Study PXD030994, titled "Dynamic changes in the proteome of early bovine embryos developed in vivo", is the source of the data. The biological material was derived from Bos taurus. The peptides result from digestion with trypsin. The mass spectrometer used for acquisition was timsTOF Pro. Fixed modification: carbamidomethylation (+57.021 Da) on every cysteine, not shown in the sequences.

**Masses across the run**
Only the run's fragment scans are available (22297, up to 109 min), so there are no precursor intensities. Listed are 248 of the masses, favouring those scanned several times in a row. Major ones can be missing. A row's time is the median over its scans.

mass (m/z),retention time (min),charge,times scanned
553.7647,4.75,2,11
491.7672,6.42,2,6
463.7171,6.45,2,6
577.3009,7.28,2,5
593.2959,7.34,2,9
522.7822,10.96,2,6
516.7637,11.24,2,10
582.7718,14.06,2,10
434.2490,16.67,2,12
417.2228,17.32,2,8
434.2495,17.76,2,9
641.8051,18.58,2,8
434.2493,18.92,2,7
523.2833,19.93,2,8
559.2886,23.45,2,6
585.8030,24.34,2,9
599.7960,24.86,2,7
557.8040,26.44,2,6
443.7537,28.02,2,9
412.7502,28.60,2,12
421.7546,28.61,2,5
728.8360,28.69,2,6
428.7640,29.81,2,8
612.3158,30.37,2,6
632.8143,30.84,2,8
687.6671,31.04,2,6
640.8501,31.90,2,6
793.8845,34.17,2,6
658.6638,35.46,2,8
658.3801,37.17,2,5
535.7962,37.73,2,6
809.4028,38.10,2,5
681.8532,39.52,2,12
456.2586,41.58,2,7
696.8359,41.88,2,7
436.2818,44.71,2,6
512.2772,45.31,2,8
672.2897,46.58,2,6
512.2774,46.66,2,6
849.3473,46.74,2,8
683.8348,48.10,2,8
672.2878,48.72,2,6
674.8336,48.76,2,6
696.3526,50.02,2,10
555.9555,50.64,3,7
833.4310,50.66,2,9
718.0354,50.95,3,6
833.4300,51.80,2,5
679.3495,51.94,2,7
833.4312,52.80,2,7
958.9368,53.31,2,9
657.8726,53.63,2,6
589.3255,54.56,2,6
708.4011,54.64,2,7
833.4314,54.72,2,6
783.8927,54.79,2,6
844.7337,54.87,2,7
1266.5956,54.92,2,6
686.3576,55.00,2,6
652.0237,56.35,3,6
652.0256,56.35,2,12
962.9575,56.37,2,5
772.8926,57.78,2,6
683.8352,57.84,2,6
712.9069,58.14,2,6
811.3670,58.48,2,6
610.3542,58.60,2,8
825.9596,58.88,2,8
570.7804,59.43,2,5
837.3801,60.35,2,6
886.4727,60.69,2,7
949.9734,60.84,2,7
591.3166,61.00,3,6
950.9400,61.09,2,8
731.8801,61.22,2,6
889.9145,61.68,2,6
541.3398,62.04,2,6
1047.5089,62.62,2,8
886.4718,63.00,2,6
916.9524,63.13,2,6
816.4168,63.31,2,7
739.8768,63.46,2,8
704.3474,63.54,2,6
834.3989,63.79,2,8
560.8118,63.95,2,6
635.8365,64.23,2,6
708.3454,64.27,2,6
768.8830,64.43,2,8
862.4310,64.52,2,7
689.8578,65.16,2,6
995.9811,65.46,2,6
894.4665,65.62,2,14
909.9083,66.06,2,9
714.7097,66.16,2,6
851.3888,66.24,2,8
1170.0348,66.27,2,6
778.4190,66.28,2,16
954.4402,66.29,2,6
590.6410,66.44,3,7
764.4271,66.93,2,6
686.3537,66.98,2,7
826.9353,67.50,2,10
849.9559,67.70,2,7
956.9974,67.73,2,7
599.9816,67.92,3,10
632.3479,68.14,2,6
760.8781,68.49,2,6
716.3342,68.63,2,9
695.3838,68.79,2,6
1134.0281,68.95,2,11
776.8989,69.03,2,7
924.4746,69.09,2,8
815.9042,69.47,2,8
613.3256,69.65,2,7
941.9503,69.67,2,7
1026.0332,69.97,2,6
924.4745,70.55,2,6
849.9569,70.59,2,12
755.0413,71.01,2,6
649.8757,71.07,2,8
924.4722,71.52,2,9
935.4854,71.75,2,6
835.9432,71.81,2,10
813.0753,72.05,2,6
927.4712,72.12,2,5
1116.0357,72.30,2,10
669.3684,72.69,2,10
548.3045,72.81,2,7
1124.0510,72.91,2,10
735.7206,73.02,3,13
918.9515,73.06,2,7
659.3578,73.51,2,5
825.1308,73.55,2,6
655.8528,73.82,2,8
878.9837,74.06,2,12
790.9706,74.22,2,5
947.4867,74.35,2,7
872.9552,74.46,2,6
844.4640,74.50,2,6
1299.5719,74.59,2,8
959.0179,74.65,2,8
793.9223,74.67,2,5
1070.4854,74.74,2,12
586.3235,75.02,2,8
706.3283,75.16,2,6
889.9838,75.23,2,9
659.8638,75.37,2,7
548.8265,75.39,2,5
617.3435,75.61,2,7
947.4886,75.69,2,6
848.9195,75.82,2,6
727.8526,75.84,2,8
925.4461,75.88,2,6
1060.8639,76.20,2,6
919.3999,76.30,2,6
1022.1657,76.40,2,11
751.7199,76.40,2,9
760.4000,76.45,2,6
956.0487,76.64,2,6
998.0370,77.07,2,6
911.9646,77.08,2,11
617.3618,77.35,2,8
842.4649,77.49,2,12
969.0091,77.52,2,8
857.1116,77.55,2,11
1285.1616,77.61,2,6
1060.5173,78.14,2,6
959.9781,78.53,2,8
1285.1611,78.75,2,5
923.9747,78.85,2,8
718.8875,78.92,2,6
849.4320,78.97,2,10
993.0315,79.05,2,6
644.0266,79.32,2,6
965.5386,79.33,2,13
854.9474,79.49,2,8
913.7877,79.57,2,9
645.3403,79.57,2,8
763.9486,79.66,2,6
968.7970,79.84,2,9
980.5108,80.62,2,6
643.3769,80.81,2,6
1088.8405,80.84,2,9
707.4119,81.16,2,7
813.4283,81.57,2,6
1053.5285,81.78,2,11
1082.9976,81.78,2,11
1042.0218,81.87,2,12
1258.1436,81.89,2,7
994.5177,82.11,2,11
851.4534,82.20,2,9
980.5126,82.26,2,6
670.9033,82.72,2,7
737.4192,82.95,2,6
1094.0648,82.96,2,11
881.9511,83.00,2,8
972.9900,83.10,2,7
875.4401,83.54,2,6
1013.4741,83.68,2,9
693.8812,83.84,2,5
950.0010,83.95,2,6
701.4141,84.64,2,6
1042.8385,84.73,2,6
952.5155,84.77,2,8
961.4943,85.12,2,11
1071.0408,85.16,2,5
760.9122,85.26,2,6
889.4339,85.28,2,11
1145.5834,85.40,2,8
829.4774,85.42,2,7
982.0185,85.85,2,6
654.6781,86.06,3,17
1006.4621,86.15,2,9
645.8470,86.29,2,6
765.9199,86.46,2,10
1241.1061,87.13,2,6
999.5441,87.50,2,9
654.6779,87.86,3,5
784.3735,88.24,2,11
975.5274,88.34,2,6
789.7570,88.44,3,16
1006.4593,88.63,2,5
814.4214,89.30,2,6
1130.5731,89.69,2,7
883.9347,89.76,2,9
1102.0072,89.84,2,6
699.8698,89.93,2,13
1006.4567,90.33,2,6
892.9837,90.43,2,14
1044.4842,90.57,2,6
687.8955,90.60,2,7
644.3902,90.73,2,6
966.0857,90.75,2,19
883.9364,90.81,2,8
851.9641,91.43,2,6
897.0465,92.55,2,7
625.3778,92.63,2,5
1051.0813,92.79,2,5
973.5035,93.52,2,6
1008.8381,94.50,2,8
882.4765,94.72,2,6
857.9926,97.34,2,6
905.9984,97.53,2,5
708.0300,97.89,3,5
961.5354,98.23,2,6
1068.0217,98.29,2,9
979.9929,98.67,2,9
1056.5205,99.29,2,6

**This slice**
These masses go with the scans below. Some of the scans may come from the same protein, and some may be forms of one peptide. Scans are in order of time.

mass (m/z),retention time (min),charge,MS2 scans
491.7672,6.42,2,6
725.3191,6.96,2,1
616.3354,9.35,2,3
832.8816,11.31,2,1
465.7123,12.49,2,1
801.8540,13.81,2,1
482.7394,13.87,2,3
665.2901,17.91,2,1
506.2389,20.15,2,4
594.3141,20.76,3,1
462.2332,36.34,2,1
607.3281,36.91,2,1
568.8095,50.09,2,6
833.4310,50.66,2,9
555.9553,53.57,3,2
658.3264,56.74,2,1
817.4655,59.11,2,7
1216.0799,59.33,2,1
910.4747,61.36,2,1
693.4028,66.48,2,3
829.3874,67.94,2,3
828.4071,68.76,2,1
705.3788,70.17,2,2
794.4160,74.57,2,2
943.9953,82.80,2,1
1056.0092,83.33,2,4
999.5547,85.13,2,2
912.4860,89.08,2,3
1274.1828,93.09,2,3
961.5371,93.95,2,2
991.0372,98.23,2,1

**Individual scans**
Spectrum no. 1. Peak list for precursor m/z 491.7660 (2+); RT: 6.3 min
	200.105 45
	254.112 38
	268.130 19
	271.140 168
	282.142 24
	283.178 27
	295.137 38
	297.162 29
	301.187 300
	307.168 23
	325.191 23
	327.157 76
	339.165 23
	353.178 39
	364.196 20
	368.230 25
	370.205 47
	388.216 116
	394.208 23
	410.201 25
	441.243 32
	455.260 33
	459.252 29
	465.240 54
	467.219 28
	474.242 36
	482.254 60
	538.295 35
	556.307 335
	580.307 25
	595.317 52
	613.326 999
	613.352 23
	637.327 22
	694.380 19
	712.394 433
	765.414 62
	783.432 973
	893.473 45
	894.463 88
Matches:
* AQAVGPASPGK	99%
Fragment ions: b2 200.105; b3-NH3 254.112; b3 271.140; y3 301.187; y7^2 307.168; b4-NH3 353.178; b4 370.205; y4 388.216; b5-NH3 410.201; y5-H2O 441.243; y5 459.252; y6-H2O 538.295; y6 556.307; b7 595.317; y7 613.326; y8-H2O 694.380; y8 712.394; y9-H2O 765.414; y9 783.432; y10-H2O 893.473; y10-NH3 894.463

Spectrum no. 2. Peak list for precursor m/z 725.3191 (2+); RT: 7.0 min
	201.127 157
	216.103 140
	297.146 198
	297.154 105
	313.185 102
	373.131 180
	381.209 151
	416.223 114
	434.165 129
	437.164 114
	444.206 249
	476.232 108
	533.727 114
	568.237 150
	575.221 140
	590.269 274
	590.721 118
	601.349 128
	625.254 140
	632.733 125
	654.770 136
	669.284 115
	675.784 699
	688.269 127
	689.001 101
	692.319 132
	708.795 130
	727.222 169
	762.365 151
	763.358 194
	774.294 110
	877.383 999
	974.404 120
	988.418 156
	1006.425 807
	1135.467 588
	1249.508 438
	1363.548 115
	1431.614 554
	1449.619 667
Matches:
* VTNEEDATNEEAK	99%
Fragment ions: b3-H2O 297.154; internal NEE 373.131; b4 444.206; y4 476.232; y10^2 568.237; y5 590.269; y11^2 625.254; y12^2 675.784; b6 688.269; y7 762.365; y8 877.383; b9 974.404; y9-H2O 988.418; y9 1006.425; y10 1135.467; y11 1249.508; precursor 1449.619

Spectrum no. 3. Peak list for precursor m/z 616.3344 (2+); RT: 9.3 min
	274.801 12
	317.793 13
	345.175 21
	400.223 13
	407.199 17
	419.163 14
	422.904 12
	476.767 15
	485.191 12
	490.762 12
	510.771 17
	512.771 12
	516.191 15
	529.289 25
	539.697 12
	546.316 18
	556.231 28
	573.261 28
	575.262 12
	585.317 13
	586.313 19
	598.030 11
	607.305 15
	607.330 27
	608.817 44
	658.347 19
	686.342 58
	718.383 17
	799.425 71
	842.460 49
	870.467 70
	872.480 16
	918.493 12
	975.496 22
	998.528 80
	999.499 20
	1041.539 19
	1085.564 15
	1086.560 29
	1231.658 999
Matches:
* ASREEILAQSK	99%
Fragment ions: y3-NH3 345.175; b7^2 400.223; b9-H2O^2 490.762; y5-NH3 529.289; y5 546.316; b5-NH3 556.231; b5 573.261; precursor-H2O^2 607.330; a6 658.347; b6 686.342; b7 799.425; b8 870.467; b9 998.528; b10 1085.564; precursor 1231.658

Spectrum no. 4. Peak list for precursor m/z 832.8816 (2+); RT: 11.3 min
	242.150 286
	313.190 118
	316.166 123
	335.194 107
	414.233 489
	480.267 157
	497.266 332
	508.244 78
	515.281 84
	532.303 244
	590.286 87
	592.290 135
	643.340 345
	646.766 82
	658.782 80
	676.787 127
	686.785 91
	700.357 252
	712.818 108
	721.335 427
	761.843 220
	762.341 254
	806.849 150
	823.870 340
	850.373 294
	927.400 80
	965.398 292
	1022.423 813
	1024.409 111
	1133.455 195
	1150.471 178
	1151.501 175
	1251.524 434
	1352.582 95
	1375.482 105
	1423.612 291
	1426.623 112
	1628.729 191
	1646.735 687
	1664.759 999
Matches:
* AAVATTQGDEEGAETSK	99%
Fragment ions: b3 242.150; b4 313.190; y3 335.194; b5 414.233; b6-H2O 497.266; b6 515.281; y6 592.290; b7 643.340; y13^2 676.787; b8 700.357; y7 721.335; y15^2 761.843; y15^2 13C 762.341; precursor-H2O^2 823.870; y8 850.373; b10-NH3 927.400; y9 965.398; y10 1022.423; y11-NH3 1133.455; y11 1150.471; y12 1251.524; y13 1352.582; y14 1423.612; precursor 1664.759

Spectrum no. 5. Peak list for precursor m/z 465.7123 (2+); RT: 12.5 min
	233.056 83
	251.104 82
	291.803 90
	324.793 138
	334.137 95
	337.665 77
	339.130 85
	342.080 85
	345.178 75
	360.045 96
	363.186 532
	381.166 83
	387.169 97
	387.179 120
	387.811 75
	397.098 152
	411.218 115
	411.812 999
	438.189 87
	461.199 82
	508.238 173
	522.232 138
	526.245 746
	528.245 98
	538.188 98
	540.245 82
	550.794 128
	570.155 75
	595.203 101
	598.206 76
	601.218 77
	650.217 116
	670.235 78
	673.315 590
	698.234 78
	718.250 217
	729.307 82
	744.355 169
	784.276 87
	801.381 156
Matches:
* EGAFYSEK	99%
Fragment ions: y3-H2O 345.178; y3 363.186; b4-H2O 387.169; y4-H2O 508.238; y4 526.245; y5 673.315; y6 744.355; y7 801.381

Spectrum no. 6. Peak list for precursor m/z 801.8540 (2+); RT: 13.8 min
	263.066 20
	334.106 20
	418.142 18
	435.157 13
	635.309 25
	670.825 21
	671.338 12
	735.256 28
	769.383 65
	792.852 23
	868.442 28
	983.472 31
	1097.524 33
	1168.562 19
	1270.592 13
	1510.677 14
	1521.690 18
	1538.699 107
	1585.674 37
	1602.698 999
Matches:
* M[+15.9949]DATANDVTSDRYK	99%
Fragment ions: b2 263.066; b3 334.106; b4 435.157; y11^2 635.309; y12^2 670.825; b7 735.256; y6 769.383; precursor-H2O^2 792.852; y7 868.442; y8 983.472; y9 1097.524; y10 1168.562; precursor 1602.698

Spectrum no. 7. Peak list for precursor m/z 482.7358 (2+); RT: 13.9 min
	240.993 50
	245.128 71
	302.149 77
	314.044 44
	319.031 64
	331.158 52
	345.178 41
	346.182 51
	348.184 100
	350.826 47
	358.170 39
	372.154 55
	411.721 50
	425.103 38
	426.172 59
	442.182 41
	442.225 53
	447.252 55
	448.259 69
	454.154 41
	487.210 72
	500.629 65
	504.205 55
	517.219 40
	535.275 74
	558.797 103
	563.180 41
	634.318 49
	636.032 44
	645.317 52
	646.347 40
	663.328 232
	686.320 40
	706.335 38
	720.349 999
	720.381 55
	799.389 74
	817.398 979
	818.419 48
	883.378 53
Matches:
* FPGESVNSK	99%
Fragment ions: b2 245.128; b3 302.149; y3-NH3 331.158; y3 348.184; y4 447.252; y6-H2O 645.317; y6 663.328; y7 720.349; y8-H2O 799.389; y8 817.398

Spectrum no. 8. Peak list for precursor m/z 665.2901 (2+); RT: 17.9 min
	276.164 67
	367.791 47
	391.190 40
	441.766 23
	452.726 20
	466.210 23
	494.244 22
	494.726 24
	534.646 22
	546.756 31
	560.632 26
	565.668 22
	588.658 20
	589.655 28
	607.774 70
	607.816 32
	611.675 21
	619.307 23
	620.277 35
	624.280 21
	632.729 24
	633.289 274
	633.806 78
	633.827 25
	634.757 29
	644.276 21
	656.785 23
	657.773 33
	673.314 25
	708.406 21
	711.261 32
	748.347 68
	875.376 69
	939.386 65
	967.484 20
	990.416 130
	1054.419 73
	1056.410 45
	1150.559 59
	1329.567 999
Matches:
* DYM[+15.9949]RELDDTR	99%
Fragment ions: y2 276.164; y3 391.190; y7^2 452.726; y9^2 607.774; y5 619.307; precursor-CH4SO^2 633.289; precursor-NH3^2 656.785; y6 748.347; b7 939.386; b8-CH4SO 990.416; b8 1054.419; precursor 1329.567

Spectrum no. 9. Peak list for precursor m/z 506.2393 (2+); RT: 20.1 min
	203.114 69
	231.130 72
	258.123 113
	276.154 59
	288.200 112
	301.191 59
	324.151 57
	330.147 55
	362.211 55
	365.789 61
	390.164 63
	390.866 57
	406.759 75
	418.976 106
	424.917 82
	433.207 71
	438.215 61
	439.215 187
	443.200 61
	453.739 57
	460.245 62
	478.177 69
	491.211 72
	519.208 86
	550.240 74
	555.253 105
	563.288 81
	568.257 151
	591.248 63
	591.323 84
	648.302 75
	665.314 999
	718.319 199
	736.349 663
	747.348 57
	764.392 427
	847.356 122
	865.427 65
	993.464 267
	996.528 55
Matches:
* QFAPEYEK	99%
Fragment ions: b2-H2O 258.123; y2 276.154; y5-H2O^2 324.151; b3-NH3 330.147; internal PEY 390.164; y7-H2O^2 433.207; y3 439.215; internal PEYE 519.208; y4-H2O 550.240; b5-H2O 555.253; y4 568.257; y5 665.314; b6-H2O 718.319; y6 736.349; b7-H2O 847.356

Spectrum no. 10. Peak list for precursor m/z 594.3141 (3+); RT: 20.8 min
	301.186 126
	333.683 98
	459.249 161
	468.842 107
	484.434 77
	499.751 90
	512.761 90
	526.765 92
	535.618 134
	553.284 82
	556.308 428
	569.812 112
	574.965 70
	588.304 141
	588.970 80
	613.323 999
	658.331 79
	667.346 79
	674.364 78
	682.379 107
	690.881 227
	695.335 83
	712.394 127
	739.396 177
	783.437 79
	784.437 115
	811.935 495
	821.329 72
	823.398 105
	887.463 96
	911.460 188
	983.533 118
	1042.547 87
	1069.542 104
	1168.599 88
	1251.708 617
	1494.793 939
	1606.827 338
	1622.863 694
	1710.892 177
Against scan 1, the neutral mass is about 798.40 Da heavier. The peaks in common include scan 1's y3, y5, y6, y7, y8 and y9. Shifted by that mass: scan 1's b3 to 1069.542 (b10 here), b4 to 1168.599 (b11 here).
Matches:
* ASQNELRAQAVGPASPGK	99%
Fragment ions: y3 301.186; y5 459.249; b9^2 499.751; b10-NH3^2 526.765; y6 556.308; y12^2 569.812; precursor-H2O^3 588.304; y7 613.323; y14-NH3^2 682.379; y14^2 690.881; y8 712.394; y15-NH3^2 739.396; y9 783.437; y16^2 811.935; b10 1069.542; b11 1168.599; y13 1251.708; y15 1494.793; y16 1622.863

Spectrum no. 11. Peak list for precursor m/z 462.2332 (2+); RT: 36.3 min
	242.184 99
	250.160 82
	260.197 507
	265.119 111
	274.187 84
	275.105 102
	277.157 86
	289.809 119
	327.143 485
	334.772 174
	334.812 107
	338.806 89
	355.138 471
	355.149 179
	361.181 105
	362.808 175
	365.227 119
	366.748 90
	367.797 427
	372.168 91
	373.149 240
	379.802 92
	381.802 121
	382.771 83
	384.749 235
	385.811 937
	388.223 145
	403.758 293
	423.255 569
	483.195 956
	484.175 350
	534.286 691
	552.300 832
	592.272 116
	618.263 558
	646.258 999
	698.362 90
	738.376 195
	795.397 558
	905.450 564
Matches:
* QGWEYLK	99%
Fragment ions: y2-H2O 242.184; y2 260.197; b3-NH3 355.138; y5-NH3^2 361.181; b3 372.168; internal GWE 373.149; y3 423.255; b4-H2O 483.195; b4-NH3 484.175; y4-H2O 534.286; y4 552.300; internal WEYL 592.272; b5-H2O 646.258; y5 738.376; y6 795.397

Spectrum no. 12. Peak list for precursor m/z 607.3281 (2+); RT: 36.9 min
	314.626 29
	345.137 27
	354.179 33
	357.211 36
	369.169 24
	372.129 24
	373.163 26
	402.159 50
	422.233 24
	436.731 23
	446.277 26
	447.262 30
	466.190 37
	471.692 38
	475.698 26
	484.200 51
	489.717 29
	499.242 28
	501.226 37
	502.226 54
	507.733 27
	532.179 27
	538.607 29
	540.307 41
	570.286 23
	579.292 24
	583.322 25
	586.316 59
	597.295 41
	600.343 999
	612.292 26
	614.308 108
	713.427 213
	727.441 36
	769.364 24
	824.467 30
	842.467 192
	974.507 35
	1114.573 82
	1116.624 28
Matches:
* VGSQEIPGITGR	90%
Fragment ions: internal SQE 345.137; b4-H2O 354.179; y7^2 357.211; internal GSQE 402.159; y4 446.277; b5-NH3 484.200; b5 501.226; y6-NH3 583.322; a6 586.316; y6 600.343; b6 614.308; y7 713.427; y8-H2O 824.467; y8 842.467; y11 1114.573

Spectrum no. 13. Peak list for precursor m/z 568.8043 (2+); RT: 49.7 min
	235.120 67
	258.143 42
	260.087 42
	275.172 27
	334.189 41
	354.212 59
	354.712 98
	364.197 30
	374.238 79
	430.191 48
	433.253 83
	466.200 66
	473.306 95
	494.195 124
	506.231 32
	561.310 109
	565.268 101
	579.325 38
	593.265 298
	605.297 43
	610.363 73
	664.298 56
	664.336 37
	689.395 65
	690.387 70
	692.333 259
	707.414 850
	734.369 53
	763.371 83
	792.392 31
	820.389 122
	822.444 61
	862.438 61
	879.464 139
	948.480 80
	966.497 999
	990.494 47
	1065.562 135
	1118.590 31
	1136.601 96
Matches:
* AVSGDPHVVQK	99%
Fragment ions: b3 258.143; internal SGD 260.087; y2 275.172; y6^2 354.212; y3 374.238; b5 430.191; internal PHVV 433.253; y4 473.306; internal PHVVQ 561.310; y5 610.363; b7 664.298; y6-NH3 690.387; y6 707.414; b8 763.371; y7 822.444; b9 862.438; y8 879.464; y9-H2O 948.480; y9 966.497; b10 990.494; y10 1065.562; precursor 1136.601

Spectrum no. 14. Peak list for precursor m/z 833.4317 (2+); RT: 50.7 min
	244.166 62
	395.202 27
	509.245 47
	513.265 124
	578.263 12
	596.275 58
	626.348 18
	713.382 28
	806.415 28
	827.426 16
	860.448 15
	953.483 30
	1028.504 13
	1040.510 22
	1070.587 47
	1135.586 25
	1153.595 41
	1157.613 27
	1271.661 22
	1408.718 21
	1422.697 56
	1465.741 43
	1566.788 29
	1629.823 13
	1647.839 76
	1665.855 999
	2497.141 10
Matches:
* VTGHNSPLFSLPGDPK	99%
Fragment ions: y2 244.166; b4 395.202; b5 509.245; y5 513.265; b6-H2O 578.263; b6 596.275; y6 626.348; y7 713.382; b8 806.415; y8 860.448; b9 953.483; b10 1040.510; y10 1070.587; b11-H2O 1135.586; b11 1153.595; y11 1157.613; y12 1271.661; y13 1408.718; b14 1422.697; y14 1465.741; y15 1566.788; precursor 1665.855

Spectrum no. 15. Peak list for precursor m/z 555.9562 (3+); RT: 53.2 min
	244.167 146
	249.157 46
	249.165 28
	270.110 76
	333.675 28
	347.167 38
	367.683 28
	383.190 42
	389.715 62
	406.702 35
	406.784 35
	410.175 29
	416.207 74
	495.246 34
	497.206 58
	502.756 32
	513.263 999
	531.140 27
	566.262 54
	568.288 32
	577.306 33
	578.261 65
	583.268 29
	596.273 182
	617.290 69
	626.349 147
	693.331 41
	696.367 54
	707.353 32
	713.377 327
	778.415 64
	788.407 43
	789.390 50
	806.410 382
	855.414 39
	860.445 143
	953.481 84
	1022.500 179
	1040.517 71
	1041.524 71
Same neutral mass as scan 14, at another charge, but 2 min later. Recurring here: that scan's b8, b9, b10, y2, y5, y6, y7 and y8.
Matches:
* VTGHNSPLFSLPGDPK	99%
Fragment ions: y2 244.167; b7^2 347.167; internal LPGD 383.190; internal TGHN 410.175; y4 416.207; y5-H2O 495.246; y5 513.263; b11-H2O^2 568.288; b11^2 577.306; b6-H2O 578.261; b6 596.273; y6 626.349; b7 693.331; y7-NH3 696.367; y7 713.377; a8 778.415; b8-H2O 788.407; b8-NH3 789.390; b8 806.410; y8 860.445; b9 953.481; b10-H2O 1022.500; b10 1040.517; b10 13C 1041.524

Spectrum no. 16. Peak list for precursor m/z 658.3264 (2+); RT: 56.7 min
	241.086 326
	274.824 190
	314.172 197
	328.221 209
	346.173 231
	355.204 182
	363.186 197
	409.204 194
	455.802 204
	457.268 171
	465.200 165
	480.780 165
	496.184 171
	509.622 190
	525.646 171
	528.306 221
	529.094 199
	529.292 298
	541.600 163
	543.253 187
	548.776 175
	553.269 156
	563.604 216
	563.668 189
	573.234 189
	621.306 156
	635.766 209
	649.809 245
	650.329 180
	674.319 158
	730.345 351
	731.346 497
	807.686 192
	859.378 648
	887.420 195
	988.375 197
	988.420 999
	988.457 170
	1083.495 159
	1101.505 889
Matches:
* TLLEEGYFTDK	99%
Fragment ions: b3 328.221; y3 363.186; b4 457.268; precursor-NH3^2 649.809; y6 730.345; y7 859.378; y8 988.420; y9-H2O 1083.495; y9 1101.505

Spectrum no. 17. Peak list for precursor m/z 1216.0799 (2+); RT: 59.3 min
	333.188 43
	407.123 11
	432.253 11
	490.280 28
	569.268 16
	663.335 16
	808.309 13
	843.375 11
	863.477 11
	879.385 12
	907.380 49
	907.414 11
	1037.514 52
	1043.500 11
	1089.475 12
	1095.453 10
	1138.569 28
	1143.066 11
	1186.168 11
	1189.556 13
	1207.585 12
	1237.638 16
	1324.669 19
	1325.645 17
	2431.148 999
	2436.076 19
Matches:
* M[+15.9949]SGDLSSNVTVSVTSSSISSGVASR	90%
Fragment ions: y3 333.188; b4 407.123; y4 432.253; y7 663.335; b8 808.309; a9 879.385; b9 907.380; y11 1037.514; b11-CH4SO 1043.500; b11-H2O 1089.475; y12 1138.569; y13 1237.638; y14 1324.669; precursor 2431.148

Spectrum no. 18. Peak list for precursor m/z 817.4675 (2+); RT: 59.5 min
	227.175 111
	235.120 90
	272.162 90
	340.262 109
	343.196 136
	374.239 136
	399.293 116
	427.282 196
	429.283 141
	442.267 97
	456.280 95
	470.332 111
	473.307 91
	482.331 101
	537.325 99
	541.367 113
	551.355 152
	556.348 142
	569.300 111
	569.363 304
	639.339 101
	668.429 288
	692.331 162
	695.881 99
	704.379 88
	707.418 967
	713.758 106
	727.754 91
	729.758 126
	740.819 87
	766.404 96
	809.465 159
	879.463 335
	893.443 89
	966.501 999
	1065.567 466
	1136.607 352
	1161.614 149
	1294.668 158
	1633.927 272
Against scan 13, this peptide measures about 497.33 Da heavier. Recurring here: scan 13's y3, y4, y6, y8, y9 and y10. Shifted by that mass: that scan's b7 to 1161.614 (b12 here).
Matches:
* LLLSAAVSGDPHVVQK	99%
Fragment ions: b2 227.175; internal PH 235.120; b3 340.262; internal LSAA 343.196; y3 374.239; y4-NH3 456.280; y4 473.307; a6 541.367; b6-H2O 551.355; b6 569.363; b7 668.429; y14^2 704.379; y6 707.418; y8 879.463; y9 966.501; y10 1065.567; y11 1136.607; b12 1161.614; y13 1294.668; precursor 1633.927

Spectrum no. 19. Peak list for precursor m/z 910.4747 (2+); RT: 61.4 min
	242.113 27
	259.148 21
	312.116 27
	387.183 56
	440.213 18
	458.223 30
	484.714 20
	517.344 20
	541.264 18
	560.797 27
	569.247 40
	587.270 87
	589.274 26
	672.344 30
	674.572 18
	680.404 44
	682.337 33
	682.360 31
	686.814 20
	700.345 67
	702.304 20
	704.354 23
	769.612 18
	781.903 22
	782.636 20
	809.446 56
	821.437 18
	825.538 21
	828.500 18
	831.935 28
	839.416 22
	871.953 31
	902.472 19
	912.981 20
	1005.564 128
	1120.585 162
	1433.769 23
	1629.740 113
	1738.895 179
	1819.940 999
Matches:
* GTVEAELDPVEYTLRK	99%
Fragment ions: b4 387.183; b5-H2O 440.213; b5 458.223; y4 517.344; y9^2 560.797; b6-H2O 569.247; b6 587.270; y5 680.404; b7-H2O 682.337; b7 700.345; y13^2 781.903; y6 809.446; y8 1005.564; y9 1120.585; y12 1433.769; precursor 1819.940

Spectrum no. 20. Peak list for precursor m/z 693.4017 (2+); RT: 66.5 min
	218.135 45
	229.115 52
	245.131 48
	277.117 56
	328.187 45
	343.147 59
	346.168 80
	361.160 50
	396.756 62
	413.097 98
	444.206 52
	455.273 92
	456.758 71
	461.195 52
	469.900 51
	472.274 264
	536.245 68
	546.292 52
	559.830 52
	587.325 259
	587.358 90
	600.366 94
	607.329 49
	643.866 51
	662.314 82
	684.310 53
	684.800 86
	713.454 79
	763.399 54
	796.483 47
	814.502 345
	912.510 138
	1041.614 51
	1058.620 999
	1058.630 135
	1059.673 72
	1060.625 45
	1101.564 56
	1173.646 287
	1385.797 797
Matches:
* VLDPFTIKPLDK	99%
Fragment ions: internal LD 229.115; b3 328.187; y4 472.274; y10^2 587.325; y5 600.366; y11^2 643.866; y6 713.454; y7-H2O 796.483; y7 814.502; y9 1058.620; y10 1173.646; precursor 1385.797

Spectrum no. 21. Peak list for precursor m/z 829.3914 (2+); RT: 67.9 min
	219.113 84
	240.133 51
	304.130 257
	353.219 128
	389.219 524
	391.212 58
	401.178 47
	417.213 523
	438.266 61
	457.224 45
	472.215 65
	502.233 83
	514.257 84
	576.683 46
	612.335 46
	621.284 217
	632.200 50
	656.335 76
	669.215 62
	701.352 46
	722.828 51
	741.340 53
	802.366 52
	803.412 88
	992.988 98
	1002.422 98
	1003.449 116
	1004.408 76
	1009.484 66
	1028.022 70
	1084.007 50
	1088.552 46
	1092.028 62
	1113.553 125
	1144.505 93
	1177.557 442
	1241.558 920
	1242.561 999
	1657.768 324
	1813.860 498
Matches:
* M[+15.9949]VGIPAAFDM[+31.9898]MLTGR	20%
* M[+15.9949]VGIPAAFDMM[+31.9898]LTGR	20%
Fragment ions, assuming the first: a2 219.113; b3-CH4SO 240.133; b3 304.130; b4-CH4SO 353.219; a4 389.219; b4 417.213; b5 514.257; y11^2 621.284; b7 656.335; b8 803.412; y8 1002.422; y10 1144.505; y11 1241.558; y11 13C 1242.561; precursor 1657.768

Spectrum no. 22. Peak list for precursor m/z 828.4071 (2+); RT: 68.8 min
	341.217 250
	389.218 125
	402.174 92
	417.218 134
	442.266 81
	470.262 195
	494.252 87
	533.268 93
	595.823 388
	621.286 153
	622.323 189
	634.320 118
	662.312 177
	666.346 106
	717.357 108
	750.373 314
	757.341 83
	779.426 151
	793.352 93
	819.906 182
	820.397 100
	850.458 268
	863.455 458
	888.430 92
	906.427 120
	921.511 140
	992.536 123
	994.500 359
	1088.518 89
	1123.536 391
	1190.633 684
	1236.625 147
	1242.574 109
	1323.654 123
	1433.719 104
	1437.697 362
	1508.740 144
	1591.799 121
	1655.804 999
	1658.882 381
Matches:
* FAGGSLEMLQQM[+15.9949]ISK	99%
Fragment ions: b5-H2O 402.174; y4 494.252; b6 533.268; y5 622.323; b7 662.312; y6 750.373; b8 793.352; precursor-NH3^2 819.906; y7 863.455; b9-H2O 888.430; b9 906.427; y8 994.500; y9 1123.536; y10 1236.625; y11 1323.654; y13 1437.697; y14 1508.740; precursor 1655.804

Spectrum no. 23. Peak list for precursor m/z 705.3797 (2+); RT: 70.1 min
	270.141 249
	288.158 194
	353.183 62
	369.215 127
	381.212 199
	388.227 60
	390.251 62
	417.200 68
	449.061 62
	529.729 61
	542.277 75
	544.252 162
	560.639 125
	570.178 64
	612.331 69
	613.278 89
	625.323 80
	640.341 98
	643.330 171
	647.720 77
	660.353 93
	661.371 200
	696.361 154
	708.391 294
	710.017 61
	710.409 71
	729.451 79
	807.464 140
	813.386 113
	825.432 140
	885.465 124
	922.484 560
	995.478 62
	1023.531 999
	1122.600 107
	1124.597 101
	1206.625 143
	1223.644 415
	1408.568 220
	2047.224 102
Matches:
* SVTVTDVDIVFSK	99%
Fragment ions: b3-H2O 270.141; b4-H2O 369.215; y3 381.212; internal TVTD 417.200; y11^2 612.331; y6 708.391; y7 807.464; y8 922.484; y9 1023.531; y10 1122.600; y11-NH3 1206.625; y11 1223.644

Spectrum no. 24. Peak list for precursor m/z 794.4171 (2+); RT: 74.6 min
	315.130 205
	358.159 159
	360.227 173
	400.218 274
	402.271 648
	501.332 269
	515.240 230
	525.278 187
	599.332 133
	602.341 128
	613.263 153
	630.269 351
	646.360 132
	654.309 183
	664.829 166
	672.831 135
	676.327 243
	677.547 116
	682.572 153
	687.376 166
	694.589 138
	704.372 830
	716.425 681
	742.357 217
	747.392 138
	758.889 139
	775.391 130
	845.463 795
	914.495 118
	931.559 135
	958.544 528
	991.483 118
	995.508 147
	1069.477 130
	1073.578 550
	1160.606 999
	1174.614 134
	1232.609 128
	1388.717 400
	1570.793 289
Matches:
* AQDLSDLENTVAALK	99%
Fragment ions: b3 315.130; internal DLE 358.159; y4 402.271; y5 501.332; b5 515.240; b6 630.269; y7 716.425; y14^2 758.889; y8 845.463; y9 958.544; b10-H2O 1069.477; y10 1073.578; y11 1160.606; y13 1388.717

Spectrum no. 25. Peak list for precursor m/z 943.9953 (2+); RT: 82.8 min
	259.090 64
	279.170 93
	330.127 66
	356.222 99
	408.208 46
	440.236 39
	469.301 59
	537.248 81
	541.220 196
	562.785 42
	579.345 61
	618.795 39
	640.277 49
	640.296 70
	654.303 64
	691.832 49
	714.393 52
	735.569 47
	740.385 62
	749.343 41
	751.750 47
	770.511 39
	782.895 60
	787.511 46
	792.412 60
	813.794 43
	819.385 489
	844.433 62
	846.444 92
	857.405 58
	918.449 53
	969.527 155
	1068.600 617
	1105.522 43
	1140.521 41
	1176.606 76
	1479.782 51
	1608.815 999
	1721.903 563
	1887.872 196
Matches:
* LLELQDTRVPNAEEIF	98%
Fragment ions: internal EE 259.090; y2 279.170; internal AEE 330.127; b3 356.222; y3 408.208; b4 469.301; y4 537.248; internal PNAEE 541.220; b5-H2O 579.345; internal PNAEEI 654.303; b13^2 740.385; y7 819.385; y8 918.449; b8 969.527; b9 1068.600; b13 1479.782; b14 1608.815; b15 1721.903

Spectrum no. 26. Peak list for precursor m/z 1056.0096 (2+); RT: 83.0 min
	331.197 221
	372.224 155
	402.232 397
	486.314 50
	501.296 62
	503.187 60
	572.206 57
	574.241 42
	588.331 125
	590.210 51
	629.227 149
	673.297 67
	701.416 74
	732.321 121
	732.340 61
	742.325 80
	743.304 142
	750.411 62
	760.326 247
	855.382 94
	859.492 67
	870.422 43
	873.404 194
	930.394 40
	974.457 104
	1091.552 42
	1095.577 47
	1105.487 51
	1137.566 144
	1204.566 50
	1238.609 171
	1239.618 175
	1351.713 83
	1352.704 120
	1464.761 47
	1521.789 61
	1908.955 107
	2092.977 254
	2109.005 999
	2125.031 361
Matches:
* DSWNSGIITMM[+15.9949]SALSVAPSK	90%
* DSWNSGIITM[+15.9949]MSALSVAPSK	10%
Fragment ions, assuming the first: y3 331.197; y4 402.232; y5 501.296; b4 503.187; b5-H2O 572.206; y6 588.331; b5 590.210; b6-H2O 629.227; y7 701.416; b7-H2O 742.325; b7-NH3 743.304; b7 760.326; y9 859.492; b8 873.404; b9 974.457; b10 1105.487; y11 1137.566; y12 1238.609; y12 13C 1239.618; y13 1351.713; y14 1464.761; y15 1521.789; y18 1908.955

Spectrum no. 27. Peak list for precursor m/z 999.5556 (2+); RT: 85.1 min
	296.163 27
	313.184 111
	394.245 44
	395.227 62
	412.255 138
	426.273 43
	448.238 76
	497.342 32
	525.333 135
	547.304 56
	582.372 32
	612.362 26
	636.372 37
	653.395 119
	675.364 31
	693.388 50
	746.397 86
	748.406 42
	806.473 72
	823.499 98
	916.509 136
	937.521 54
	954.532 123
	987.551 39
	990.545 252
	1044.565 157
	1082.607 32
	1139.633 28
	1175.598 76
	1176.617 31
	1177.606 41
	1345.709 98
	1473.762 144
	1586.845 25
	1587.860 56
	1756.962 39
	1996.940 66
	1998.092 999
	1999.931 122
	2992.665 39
Matches:
* QLAVLGAGLMGAGIAQVSVDK	99%
Fragment ions: b3-NH3 296.163; b3 313.184; b4-H2O 394.245; b4-NH3 395.227; b4 412.255; y4 448.238; a5 497.342; b5 525.333; y5 547.304; b6 582.372; b7-NH3 636.372; b7 653.395; y6 675.364; b8-NH3 693.388; y7 746.397; b9-NH3 806.473; b9 823.499; y9 916.509; b10-NH3 937.521; b10 954.532; y10 987.551; precursor-H2O^2 990.545; y11 1044.565; b12 1082.607; b13 1139.633; y12 1175.598; y14 1345.709; y16 1473.762; y17 1586.845; y19 1756.962; precursor 1998.092

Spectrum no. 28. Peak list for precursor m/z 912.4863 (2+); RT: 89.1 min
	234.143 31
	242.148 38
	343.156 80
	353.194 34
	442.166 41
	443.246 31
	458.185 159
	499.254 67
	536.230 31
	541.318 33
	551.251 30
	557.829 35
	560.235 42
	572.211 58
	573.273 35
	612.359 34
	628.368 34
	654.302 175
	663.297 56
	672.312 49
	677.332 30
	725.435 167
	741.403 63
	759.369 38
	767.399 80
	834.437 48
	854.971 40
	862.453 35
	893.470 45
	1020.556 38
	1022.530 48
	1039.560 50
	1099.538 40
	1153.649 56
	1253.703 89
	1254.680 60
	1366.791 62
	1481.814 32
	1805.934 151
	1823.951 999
Matches:
* DNIDITLQWLIQHSK	99%
Fragment ions: y2 234.143; b3 343.156; y3-H2O 353.194; internal IDIT 443.246; b4 458.185; y4 499.254; y5 612.359; b6-H2O 654.302; b6 672.312; y6 725.435; y12^2 741.403; b7-H2O 767.399; y14^2 854.971; y8-NH3 1022.530; y8 1039.560; b9 1099.538; y10 1253.703; y11 1366.791; y12 1481.814; precursor 1823.951

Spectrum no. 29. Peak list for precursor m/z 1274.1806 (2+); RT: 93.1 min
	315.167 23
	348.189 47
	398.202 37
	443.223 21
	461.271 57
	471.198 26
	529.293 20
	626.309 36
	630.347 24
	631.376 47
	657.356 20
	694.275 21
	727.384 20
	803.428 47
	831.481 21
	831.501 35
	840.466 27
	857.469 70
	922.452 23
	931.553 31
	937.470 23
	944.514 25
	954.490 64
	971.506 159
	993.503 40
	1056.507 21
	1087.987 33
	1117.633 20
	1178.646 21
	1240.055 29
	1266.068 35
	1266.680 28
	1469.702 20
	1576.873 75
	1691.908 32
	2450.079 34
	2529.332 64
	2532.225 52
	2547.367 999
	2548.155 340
Matches:
* NSITLTNLNPGTEYVVSIVALNSK	90%
Fragment ions: b3 315.167; y3 348.189; b4-H2O 398.202; internal TNLN 443.223; y4 461.271; b5 529.293; b6 630.347; y6 631.376; y8 831.501; b8 857.469; b9-NH3 954.490; b9 971.506; y15 1576.873; precursor 2547.367

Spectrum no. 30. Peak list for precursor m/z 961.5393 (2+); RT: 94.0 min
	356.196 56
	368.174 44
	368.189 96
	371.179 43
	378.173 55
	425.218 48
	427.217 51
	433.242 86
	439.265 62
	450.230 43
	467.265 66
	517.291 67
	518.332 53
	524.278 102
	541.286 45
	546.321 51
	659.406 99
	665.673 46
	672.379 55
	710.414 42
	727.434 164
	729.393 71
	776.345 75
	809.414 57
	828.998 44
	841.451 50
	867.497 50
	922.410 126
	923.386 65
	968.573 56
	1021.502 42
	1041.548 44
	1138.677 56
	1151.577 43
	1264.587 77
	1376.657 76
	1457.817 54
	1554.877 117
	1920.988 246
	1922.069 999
Matches:
* GPNVVGPYGLLQPIADAIK	90%
Fragment ions: b4 368.189; a5 439.265; b5-NH3 450.230; b5 467.265; y5 517.291; b6 524.278; y7-NH3 710.414; y7 727.434; y9 968.573; y11 1138.677; y15 1554.877; precursor 1922.069

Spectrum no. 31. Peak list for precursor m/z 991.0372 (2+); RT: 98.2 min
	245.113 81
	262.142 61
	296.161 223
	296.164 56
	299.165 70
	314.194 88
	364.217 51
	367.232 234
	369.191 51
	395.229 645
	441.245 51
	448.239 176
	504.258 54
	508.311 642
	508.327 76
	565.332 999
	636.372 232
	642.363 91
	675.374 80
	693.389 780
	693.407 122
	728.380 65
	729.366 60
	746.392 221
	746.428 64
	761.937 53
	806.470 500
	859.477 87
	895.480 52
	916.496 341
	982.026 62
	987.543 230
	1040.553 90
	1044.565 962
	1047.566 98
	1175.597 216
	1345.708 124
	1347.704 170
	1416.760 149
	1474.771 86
Against scan 27, this peptide measures about 17.04 Da lighter. Shared peaks include that scan's y4, y6, y7, y9, y10, y11, y12 and y14. Shifted by that mass: scan 27's b4 to 395.229, b6 to 565.332, b7 to 636.372, b9 to 806.470.
Matches:
* [-17.0265]-QLAVLGAGLMGAGIAQVSVDK	99%
Fragment ions: y2-NH3 245.113; y2 262.142; b3 296.161; a4 367.232; b4 395.229; y4 448.239; b5 508.311; b6 565.332; b7 636.372; y6 675.374; b8 693.389; y7-H2O 728.380; y7-NH3 729.366; y7 746.392; b9 806.470; y8 859.477; y9 916.496; precursor-H2O^2 982.026; y10 987.543; y11 1044.565; b12-H2O 1047.566; y12 1175.597; y14 1345.708; y15 1416.760

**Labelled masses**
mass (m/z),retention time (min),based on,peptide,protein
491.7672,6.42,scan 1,AQAVGPASPGK,OVGP1
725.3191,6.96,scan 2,VTNEEDATNEEAK,CFDP2
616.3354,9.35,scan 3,ASREEILAQSK,MYH9
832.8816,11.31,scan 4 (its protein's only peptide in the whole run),AAVATTQGDEEGAETSK,NOC2L (rests on one peptide)
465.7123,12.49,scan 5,EGAFYSEK,SMPDL3B
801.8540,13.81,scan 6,M[+15.9949]DATANDVTSDRYK,PDIA4
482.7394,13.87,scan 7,FPGESVNSK,AGPAT5
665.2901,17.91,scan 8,DYM[+15.9949]RELDDTR,MYH9
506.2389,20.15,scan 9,QFAPEYEK,PDIA4
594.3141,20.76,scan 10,ASQNELRAQAVGPASPGK,OVGP1
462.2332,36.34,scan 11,QGWEYLK,MICOS13
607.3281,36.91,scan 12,VGSQEIPGITGR,CFDP2
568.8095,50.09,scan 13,AVSGDPHVVQK,OVGP1
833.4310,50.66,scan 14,VTGHNSPLFSLPGDPK,OVGP1
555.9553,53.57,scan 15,VTGHNSPLFSLPGDPK,OVGP1
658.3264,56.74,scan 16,TLLEEGYFTDK,MSH6
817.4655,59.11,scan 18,LLLSAAVSGDPHVVQK,OVGP1
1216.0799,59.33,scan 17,M[+15.9949]SGDLSSNVTVSVTSSSISSGVASR,KRT2 (or a close relative)
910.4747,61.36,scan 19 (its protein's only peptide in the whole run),GTVEAELDPVEYTLRK,POP7 (rests on one peptide)
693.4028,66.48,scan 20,VLDPFTIKPLDK,TKT
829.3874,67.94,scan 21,M[+15.9949]VGIPAAFDM[+31.9898]MLTGR (only a guess),"HADHA, if the peptide is right"
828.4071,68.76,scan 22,FAGGSLEMLQQM[+15.9949]ISK,HADHA
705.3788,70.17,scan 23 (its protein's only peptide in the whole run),SVTVTDVDIVFSK,TPPP (rests on one peptide)
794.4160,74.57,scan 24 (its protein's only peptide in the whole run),AQDLSDLENTVAALK,LZTFL1 (rests on one peptide)
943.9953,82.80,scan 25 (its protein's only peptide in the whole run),LLELQDTRVPNAEEIF,TARS2 (rests on one peptide)
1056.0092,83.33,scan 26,DSWNSGIITMM[+15.9949]SALSVAPSK (site uncertain),MICOS13
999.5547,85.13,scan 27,QLAVLGAGLMGAGIAQVSVDK,HADHA
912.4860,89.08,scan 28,DNIDITLQWLIQHSK,ARL8B
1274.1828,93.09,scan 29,NSITLTNLNPGTEYVVSIVALNSK,FN1
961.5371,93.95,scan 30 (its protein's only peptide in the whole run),GPNVVGPYGLLQPIADAIK,MT-ND1 (rests on one peptide)
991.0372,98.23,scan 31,[-17.0265]-QLAVLGAGLMGAGIAQVSVDK,HADHA

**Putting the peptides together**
- Scans 1, 10, 13, 14, 15 and 18: 5 peptides of Oviduct-specific glycoprotein (OVGP1, Q28042). These scans cover residues 176-191, 219-234 and 269-286 of its 537 residues.
- Scans 2 and 12: 2 peptides of Craniofacial development protein 2 (CFDP2, O02751). These scans cover residues 387-398 and 499-511 of its 592 residues.
- Scans 3 and 8: 2 peptides of Myosin-9 (MYH9, F1MQ37). These scans cover residues 1649-1669 of its 1965 residues.
- Scans 6 and 9: 2 peptides of Protein disulfide-isomerase A4 (PDIA4, Q29RV1). These scans cover residues 95-102 and 581-594 of its 643 residues.
- Scans 11 and 26: 2 peptides of MICOS complex subunit MIC13 (MICOS13, A0AAA9TCD6). These scans cover residues 178-197 and 204-210 of its 214 residues.
- Scans 22, 27 and 31: 2 peptides of enoyl-CoA hydratase (HADHA, A0A3Q1NDR1). These scans cover residues 370-390 and 618-632 of its 770 residues. Scan 21 may belong here too.